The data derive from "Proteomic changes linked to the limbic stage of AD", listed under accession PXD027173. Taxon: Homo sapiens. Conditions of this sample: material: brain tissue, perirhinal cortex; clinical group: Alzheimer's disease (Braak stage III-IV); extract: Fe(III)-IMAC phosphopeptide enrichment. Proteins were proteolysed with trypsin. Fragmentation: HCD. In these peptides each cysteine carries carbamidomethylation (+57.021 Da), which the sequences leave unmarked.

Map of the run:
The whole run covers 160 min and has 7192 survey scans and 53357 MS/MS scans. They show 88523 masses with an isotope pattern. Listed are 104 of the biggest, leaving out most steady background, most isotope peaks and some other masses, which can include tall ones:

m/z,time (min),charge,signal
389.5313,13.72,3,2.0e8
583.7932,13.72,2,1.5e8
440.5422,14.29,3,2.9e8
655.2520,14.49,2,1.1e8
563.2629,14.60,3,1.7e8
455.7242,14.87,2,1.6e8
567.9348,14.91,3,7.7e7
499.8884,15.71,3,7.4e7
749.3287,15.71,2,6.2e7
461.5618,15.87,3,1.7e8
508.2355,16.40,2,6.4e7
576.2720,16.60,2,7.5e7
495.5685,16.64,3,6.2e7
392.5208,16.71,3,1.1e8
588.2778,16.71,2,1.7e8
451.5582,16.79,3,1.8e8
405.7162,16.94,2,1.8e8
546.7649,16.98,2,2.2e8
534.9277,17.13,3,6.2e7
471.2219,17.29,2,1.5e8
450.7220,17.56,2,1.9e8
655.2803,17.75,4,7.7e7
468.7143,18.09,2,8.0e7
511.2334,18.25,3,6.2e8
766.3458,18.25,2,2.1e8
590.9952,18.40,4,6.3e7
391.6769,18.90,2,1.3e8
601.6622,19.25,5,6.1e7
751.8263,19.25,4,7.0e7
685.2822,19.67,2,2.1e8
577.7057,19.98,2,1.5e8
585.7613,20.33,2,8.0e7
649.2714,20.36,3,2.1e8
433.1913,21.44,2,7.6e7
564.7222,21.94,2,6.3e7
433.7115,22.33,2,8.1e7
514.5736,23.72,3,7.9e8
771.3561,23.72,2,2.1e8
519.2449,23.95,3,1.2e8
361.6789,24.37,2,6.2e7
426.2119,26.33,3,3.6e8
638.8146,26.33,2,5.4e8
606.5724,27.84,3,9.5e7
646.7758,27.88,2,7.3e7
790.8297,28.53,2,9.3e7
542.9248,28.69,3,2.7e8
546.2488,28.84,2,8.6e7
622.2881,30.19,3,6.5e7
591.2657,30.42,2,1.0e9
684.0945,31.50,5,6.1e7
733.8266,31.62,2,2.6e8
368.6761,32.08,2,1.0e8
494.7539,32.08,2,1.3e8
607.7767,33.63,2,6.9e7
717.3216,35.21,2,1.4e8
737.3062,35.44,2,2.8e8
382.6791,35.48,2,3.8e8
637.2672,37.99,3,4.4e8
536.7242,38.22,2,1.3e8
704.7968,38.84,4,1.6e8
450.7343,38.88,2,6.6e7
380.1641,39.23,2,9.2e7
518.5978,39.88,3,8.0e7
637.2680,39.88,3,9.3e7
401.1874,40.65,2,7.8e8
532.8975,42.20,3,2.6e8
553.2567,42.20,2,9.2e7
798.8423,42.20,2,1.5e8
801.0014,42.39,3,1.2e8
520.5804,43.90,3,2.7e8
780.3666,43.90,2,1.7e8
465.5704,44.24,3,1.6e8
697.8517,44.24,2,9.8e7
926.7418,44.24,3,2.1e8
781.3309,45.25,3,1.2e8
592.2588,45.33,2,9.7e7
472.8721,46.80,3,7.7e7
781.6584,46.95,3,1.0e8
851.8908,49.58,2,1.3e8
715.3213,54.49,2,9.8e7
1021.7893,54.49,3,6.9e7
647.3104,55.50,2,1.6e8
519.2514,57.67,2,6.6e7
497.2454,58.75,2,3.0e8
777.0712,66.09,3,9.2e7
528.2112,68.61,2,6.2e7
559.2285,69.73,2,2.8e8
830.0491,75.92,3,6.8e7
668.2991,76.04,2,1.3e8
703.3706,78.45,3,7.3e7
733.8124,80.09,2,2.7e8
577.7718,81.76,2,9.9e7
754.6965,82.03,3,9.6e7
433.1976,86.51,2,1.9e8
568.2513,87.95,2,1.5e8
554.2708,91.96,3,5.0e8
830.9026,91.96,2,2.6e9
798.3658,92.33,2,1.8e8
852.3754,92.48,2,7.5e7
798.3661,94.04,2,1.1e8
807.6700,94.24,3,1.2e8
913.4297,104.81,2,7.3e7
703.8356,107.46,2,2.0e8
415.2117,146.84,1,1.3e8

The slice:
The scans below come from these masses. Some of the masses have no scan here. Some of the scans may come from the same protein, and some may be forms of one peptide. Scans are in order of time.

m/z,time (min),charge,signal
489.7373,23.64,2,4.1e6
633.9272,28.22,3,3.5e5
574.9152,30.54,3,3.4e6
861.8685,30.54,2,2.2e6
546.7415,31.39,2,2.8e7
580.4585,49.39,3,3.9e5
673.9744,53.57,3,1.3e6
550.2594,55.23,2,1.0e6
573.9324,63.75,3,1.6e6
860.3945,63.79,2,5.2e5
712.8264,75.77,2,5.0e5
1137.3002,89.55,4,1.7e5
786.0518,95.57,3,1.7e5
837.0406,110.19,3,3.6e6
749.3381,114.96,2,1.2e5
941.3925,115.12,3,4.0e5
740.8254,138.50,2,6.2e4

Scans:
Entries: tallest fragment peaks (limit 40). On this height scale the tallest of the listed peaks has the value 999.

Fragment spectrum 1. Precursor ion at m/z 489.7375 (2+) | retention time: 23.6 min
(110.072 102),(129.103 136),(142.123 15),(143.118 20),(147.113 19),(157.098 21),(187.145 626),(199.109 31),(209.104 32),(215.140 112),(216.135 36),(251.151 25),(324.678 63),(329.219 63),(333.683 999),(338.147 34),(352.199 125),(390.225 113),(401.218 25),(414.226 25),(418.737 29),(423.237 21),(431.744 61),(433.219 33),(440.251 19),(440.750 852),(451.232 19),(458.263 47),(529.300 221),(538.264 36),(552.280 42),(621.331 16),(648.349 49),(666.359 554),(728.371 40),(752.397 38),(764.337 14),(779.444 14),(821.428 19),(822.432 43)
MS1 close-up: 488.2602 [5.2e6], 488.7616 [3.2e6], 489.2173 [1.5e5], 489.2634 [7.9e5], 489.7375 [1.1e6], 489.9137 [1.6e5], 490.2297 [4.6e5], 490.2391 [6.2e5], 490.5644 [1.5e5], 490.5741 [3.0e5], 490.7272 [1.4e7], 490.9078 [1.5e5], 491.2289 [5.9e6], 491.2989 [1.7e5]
Top hit: TIHAELS(ph)K (0.99)
Assigned peaks:
147.113: y1
764.337: y6
215.140: b2
352.199: b3
423.237: b4
552.280: b5
129.103: y1-H2O
216.135: y2-H3PO4
329.219: y3-H3PO4
458.263: y4-H3PO4
529.300: y5-H3PO4
666.359: y6-H3PO4
333.683: y6-H3PO4²⁺
779.444: y7-H3PO4
390.225: y7-H3PO4²⁺
187.145: a2
440.750: precursor-H3PO4²⁺
209.104: int(HA)
251.151: int(IH)
338.147: int(HAE)
451.232: int(IHAE)
110.072: Imm-H

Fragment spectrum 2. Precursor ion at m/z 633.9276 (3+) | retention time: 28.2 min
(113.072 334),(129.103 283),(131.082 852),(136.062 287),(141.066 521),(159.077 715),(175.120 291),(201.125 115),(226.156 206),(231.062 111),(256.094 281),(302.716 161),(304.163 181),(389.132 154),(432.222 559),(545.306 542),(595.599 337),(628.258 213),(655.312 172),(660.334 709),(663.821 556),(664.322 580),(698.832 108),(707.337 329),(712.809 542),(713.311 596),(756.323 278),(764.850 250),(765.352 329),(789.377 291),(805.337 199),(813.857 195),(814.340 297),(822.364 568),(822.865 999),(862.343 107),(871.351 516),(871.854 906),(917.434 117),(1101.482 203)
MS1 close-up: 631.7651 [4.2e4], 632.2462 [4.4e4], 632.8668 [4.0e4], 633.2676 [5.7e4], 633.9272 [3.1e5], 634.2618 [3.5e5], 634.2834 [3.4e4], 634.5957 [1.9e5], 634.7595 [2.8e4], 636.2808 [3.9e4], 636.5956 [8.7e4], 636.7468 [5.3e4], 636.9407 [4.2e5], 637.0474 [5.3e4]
Top hit: GTDDSPKDS(ph)QEDLQER (0.99)
Assigned peaks:
175.120: y1
304.163: y2
432.222: y3
545.306: y4
660.334: y5
789.377: y6
917.434: y7
712.809: y11²⁺
756.323: y12²⁺
871.351: y14²⁺
159.077: b2
389.132: b4
1101.482: y9-H3PO4
663.821: y11-H3PO4²⁺
707.337: y12-H3PO4²⁺
764.850: y13-H3PO4²⁺
822.364: y14-H3PO4²⁺
862.343: y14-H2O²⁺
141.066: b2-H2O
256.094: b3-H2O
814.340: b15-H3PO4²⁺
131.082: a2
628.258: precursor-NH3³⁺
226.156: int(PK)
231.062: int(DD)
664.322: y11-H3PO4²⁺ M+1
713.311: y11²⁺ M+1
765.352: y13-H3PO4²⁺ M+1
822.865: y14-H3PO4²⁺ M+1
871.854: y14²⁺ M+1

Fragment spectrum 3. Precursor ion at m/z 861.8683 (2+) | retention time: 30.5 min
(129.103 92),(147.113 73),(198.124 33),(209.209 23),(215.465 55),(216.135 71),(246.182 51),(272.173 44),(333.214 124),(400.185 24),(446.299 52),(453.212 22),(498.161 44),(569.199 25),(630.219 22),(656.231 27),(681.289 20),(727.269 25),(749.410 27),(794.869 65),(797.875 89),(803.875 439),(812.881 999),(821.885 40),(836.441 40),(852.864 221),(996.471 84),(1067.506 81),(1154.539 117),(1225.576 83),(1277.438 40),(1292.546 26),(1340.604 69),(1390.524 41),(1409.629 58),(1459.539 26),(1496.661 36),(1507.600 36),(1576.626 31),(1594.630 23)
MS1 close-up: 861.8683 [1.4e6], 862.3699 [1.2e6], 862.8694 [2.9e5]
Top hit: KSS(ph)DASACSSSEISVK (0.98)
Assigned peaks:
147.113: y1
246.182: y2
333.214: y3
446.299: y4
749.410: y7
836.441: y8
996.471: y9
1067.506: y10
1154.539: y11
1225.576: y12
1340.604: y13
1507.600: y14
1594.630: y15
216.135: b2
498.161: b4
569.199: b5
656.231: b6
727.269: b7
1277.438: b12
1390.524: b13
1576.626: b15
129.103: y1-H2O
1409.629: y14-H3PO4
1496.661: y15-H3PO4
198.124: b2-H2O
400.185: b4-H3PO4
630.219: b12-H2O²⁺
1292.546: b13-H3PO4
1459.539: b14-H2O
812.881: precursor-H3PO4²⁺
852.864: precursor-H2O²⁺

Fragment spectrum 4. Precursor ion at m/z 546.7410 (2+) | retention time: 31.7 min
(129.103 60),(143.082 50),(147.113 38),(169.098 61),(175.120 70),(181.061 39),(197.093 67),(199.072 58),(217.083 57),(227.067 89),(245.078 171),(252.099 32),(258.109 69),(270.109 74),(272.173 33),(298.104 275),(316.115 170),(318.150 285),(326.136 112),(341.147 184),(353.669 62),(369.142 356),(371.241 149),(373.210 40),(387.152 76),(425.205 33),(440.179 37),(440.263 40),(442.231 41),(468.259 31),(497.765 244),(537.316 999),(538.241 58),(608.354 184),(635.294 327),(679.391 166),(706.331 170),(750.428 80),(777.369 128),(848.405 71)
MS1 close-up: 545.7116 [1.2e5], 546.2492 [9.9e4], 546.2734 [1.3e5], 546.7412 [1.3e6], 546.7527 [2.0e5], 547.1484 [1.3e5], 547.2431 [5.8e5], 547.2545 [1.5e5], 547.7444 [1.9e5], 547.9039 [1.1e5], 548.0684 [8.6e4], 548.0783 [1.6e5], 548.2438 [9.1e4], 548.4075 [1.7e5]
Top hit: EAGEAHAS(ph)IK (0.60)
Assigned peaks:
147.113: y1
635.294: y5
318.150: y5²⁺
706.331: y6
353.669: y6²⁺
258.109: b3
387.152: b4
129.103: y1-H2O
537.316: y5-H3PO4
608.354: y6-H3PO4
369.142: b4-H2O
440.179: b5-H2O

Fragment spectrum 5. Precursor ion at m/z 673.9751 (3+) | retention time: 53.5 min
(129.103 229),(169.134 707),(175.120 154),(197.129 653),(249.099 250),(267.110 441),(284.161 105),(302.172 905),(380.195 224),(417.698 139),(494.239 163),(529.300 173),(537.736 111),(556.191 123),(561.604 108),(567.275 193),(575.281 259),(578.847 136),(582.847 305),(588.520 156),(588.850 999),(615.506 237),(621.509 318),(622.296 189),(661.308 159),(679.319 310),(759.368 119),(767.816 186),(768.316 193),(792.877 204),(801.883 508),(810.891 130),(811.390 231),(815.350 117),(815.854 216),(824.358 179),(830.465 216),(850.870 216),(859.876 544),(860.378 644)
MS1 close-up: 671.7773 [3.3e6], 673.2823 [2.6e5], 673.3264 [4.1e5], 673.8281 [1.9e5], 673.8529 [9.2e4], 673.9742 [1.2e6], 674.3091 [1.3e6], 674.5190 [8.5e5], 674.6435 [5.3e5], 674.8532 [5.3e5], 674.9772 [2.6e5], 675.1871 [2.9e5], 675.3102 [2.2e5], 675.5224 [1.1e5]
Top hit: EHLNQGSS(ph)QETDKLAPVS (0.50); EHLNQGS(ph)SQETDKLAPVS (0.45)
The peaks do not settle the modification site.
Assigned peaks, assuming the first:
302.172: y3
830.465: y8
267.110: b2
380.195: b3
494.239: b4
622.296: b5
679.319: b6
767.816: b13²⁺
824.358: b14²⁺
859.876: b15²⁺
284.161: y3-H2O
249.099: b2-H2O
661.308: b6-H2O
815.350: b14-H2O²⁺
810.891: b15-H3PO4²⁺
850.870: b15-H2O²⁺
768.316: b13²⁺ M+1
811.390: b15-H3PO4²⁺ M+1
815.854: b14-H2O²⁺ M+1
860.378: b15²⁺ M+1

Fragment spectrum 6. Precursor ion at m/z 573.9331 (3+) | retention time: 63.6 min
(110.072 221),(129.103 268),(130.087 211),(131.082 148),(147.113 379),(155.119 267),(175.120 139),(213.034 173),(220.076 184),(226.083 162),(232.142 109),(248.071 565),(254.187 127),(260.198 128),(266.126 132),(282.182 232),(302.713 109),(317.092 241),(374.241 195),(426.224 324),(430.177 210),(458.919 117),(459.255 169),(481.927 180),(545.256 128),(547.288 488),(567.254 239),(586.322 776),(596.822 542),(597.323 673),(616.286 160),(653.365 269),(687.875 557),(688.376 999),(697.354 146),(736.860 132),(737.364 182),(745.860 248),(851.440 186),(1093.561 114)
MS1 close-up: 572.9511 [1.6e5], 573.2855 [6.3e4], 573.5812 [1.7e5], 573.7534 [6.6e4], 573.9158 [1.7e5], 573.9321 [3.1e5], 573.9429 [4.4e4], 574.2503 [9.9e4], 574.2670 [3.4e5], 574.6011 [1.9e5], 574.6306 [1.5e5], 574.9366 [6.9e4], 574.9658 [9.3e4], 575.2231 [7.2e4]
Top hit: SCS(ph)LVLEHQPDNIK (0.99)
Assigned peaks:
147.113: y1
260.198: y2
374.241: y3
586.322: y5
851.440: y7
426.224: y7²⁺
1093.561: y9
547.288: y9²⁺
596.822: y10²⁺
653.365: y11²⁺
736.860: y12²⁺
248.071: b2
129.103: y1-H2O
130.087: y1-NH3
697.354: y6-NH3
687.875: y12-H3PO4²⁺
317.092: b3-H3PO4
430.177: b4-H3PO4
220.076: a2
266.126: int(HQ)
110.072: Imm-H
597.323: y10²⁺ M+1
737.364: y12²⁺ M+1

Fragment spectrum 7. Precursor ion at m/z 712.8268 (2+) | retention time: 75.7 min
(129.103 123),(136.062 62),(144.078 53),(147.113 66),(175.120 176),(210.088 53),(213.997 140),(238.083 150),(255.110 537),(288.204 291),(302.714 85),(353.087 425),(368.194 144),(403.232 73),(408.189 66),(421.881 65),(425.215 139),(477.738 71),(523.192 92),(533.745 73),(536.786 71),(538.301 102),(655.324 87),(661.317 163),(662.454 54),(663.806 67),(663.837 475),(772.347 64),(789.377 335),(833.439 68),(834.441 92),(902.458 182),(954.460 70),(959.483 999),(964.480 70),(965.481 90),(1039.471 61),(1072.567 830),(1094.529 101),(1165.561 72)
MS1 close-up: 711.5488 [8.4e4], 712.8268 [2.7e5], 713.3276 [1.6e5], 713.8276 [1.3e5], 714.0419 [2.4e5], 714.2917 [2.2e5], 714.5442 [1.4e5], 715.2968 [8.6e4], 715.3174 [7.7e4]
Top hit: S(ph)GQLGIQEEDLR (0.99)
Assigned peaks:
175.120: y1
288.204: y2
403.232: y3
661.317: y5
789.377: y6
902.458: y7
959.483: y8
1072.567: y9
536.786: y9²⁺
353.087: b3
523.192: b5
772.347: y6-NH3
255.110: b3-H3PO4
368.194: b4-H3PO4
425.215: b5-H3PO4
538.301: b6-H3PO4
1039.471: b10-H3PO4
663.837: precursor-H3PO4²⁺

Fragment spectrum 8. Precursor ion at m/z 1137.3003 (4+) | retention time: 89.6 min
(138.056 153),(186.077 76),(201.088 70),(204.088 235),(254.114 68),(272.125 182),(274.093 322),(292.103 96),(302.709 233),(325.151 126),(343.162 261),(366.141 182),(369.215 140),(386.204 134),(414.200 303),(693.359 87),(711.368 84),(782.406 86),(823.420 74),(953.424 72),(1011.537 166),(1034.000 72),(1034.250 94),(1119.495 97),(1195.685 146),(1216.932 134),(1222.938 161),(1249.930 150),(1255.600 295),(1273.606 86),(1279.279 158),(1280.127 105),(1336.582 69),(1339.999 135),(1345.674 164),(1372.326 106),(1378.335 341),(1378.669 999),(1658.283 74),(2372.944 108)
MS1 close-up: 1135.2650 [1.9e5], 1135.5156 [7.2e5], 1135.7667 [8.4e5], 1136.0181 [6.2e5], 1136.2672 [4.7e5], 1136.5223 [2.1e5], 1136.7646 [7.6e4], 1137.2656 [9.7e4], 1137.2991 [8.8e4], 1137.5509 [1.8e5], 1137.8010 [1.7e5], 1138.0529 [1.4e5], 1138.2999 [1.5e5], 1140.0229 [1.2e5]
Top hit: unidentified

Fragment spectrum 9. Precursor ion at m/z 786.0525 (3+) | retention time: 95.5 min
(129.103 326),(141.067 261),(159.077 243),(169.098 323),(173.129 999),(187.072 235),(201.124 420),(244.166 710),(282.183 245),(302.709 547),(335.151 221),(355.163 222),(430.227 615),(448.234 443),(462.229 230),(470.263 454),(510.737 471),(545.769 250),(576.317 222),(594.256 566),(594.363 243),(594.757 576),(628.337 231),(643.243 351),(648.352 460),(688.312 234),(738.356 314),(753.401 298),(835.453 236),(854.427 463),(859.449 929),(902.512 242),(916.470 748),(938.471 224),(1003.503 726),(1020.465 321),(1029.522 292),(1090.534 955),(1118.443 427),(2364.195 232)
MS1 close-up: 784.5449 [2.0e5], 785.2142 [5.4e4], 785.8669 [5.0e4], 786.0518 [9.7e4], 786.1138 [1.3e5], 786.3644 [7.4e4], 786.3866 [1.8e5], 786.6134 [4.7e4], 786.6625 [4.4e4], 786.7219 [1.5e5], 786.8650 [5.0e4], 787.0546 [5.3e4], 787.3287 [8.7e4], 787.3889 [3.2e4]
Top hit: SIS(ph)LTRPGSSSLSSGPNSILCR (0.85)
Assigned peaks:
335.151: y2
448.234: y3
648.352: y5
859.449: y7
430.227: y7²⁺
916.470: y8
1003.503: y9
1090.534: y10
545.769: y10²⁺
938.471: y18²⁺
201.124: b2
738.356: b6
1029.522: y20-H3PO4²⁺
628.337: b13-H3PO4²⁺
173.129: a2

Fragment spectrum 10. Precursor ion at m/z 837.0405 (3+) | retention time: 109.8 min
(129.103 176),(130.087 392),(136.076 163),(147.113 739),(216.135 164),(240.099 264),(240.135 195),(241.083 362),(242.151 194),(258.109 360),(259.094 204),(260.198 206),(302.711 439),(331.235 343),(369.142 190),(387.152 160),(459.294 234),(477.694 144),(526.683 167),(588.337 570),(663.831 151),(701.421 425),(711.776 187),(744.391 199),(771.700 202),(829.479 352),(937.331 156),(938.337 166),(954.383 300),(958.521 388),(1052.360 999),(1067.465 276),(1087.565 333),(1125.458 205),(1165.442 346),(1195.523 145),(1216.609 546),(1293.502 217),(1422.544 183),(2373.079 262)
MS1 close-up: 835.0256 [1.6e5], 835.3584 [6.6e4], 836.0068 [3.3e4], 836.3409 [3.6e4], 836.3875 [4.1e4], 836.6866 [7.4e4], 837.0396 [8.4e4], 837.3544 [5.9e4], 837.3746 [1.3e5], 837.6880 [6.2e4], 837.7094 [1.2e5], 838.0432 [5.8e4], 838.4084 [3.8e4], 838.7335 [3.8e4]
Top hit: VPGQGS(ph)SEDDLQEEEQIEQAIK (0.50); VPGQGSS(ph)EDDLQEEEQIEQAIK (0.45)
The peaks do not settle the modification site.
Assigned peaks, assuming the first:
147.113: y1
260.198: y2
331.235: y3
459.294: y4
588.337: y5
701.421: y6
829.479: y7
958.521: y8
1087.565: y9
1216.609: y10
937.331: b9
1052.360: b10
1165.442: b11
1293.502: b12
1422.544: b13
129.103: y1-H2O
130.087: y1-NH3
663.831: y11-H2O²⁺
954.383: b10-H3PO4
1067.465: b11-H3PO4
1195.523: b12-H3PO4
240.099: int(QE-H2O)
241.083: int(EE-H2O)
242.151: int(LQ)
258.109: int(QE)
259.094: int(EE)
369.142: int(QEE-H2O)
387.152: int(QEE)
938.337: b9 M+1

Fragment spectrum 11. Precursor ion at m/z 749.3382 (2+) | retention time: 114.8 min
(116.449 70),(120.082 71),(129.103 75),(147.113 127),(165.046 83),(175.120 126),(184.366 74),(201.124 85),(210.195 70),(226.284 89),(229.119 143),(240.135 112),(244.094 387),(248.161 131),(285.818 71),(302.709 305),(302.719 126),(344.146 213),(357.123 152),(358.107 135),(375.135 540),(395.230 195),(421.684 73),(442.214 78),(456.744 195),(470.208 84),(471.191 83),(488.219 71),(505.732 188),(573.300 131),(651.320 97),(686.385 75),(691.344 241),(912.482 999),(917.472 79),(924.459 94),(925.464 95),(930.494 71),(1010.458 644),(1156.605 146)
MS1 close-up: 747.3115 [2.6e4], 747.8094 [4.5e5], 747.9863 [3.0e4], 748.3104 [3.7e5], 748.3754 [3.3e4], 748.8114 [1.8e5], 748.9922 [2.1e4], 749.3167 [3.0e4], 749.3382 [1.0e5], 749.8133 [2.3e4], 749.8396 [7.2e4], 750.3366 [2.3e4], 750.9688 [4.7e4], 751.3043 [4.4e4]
Top hit: QDMLPEIESLS(ph)R (0.50); QDMLPEIES(ph)LSR (0.50)
The peaks do not settle the modification site.
Assigned peaks, assuming the first:
175.120: y1
1010.458: y8
505.732: y8²⁺
244.094: b2
375.135: b3
488.219: b4
573.300: y5-H3PO4
686.385: y6-H3PO4
912.482: y8-H3PO4
456.744: y8-H3PO4²⁺
1156.605: y10-H3PO4
357.123: b3-H2O
358.107: b3-NH3
470.208: b4-H2O
471.191: b4-NH3
201.124: int(SL)

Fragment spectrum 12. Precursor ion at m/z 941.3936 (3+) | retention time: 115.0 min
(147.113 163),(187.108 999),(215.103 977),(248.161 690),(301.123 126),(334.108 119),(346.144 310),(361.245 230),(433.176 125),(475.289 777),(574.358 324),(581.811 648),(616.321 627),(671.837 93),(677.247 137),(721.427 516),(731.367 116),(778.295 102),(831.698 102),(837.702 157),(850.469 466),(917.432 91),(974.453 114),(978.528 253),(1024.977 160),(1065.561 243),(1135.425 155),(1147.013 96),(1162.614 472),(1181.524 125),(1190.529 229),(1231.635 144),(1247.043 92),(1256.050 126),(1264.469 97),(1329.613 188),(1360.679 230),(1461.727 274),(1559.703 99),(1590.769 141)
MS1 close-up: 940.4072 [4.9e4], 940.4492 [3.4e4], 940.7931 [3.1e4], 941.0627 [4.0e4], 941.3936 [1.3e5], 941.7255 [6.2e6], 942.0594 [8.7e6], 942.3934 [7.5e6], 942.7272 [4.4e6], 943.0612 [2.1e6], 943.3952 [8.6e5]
Top hit: T(ph)M(ox)NLSWDCQENTTFSKCFLTDK (0.35); TM(ox)NLS(ph)WDCQENTTFSKCFLTDK (0.25)
The peaks do not settle the modification site.
Assigned peaks, assuming the first:
147.113: y1
1461.727: y12
731.367: y12²⁺
1590.769: y13
1181.524: b19-H3PO4²⁺

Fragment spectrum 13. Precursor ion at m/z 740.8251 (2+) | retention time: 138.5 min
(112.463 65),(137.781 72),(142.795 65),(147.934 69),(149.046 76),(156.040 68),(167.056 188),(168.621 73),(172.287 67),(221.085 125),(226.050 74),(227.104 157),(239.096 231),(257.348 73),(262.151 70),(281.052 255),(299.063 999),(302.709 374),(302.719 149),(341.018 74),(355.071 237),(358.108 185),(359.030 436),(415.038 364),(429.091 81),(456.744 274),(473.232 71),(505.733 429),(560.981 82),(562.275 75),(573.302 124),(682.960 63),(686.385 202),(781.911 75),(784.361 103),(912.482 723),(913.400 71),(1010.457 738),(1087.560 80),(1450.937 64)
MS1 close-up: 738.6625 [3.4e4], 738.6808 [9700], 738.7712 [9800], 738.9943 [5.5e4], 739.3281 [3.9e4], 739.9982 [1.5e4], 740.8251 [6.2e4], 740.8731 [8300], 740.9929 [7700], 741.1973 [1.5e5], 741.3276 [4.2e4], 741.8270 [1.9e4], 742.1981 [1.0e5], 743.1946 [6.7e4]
Top hit: (pyro)-QDMLPEIES(ph)LSR (0.95)
Assigned peaks:
262.151: y2
784.361: y6
913.400: y7
1010.457: y8
505.733: y8²⁺
562.275: y9²⁺
358.108: b3
573.302: y5-H3PO4
686.385: y6-H3PO4
912.482: y8-H3PO4
456.744: y8-H3PO4²⁺

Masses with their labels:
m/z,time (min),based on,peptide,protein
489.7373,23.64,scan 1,TIHAELS(ph)K,FKBP8
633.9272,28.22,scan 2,GTDDSPKDS(ph)QEDLQER,TCEAL3 (or a close relative)
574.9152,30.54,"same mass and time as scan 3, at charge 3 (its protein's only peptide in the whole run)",KSS(ph)DASACSSSEISVK,PRKACB (rests on one peptide)
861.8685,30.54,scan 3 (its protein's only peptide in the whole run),KSS(ph)DASACSSSEISVK,PRKACB (rests on one peptide)
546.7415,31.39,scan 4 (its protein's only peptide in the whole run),EAGEAHAS(ph)IK (uncertain),"MYBPC1, if the peptide is right (rests on one peptide)"
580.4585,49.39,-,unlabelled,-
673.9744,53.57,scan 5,EHLNQGSS(ph)QETDKLAPVS (site uncertain),SCG2
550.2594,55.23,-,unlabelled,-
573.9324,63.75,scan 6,SCS(ph)LVLEHQPDNIK,FKBP8
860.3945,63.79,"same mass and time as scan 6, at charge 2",SCS(ph)LVLEHQPDNIK,FKBP8
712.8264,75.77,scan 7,S(ph)GQLGIQEEDLR,SCG2
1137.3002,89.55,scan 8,unlabelled,-
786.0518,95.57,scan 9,SIS(ph)LTRPGSSSLSSGPNSILCR,PLEKHA2
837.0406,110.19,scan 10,VPGQGS(ph)SEDDLQEEEQIEQAIK (site uncertain),SCG2
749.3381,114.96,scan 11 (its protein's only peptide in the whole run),QDMLPEIESLS(ph)R (site uncertain),CDH20 (rests on one peptide)
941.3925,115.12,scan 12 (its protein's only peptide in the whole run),T(ph)M(ox)NLSWDCQENTTFSKCFLTDK (only a guess),"CSF2RA, if the peptide is right (rests on one peptide)"
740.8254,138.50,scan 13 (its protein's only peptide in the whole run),(pyro)-QDMLPEIES(ph)LSR,CDH20 (rests on one peptide)

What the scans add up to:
- Scans 1 and 6: 2 peptides of Peptidyl-prolyl cis-trans isomerase FKBP8 (FKBP8, Q14318). These scans cover residues 294-307 and 341-348 of its 412 residues.
- Scans 5, 7 and 10: 3 peptides of Secretogranin-2 (SCG2, P13521). These scans cover residues 285-296 and 527-566 of its 617 residues.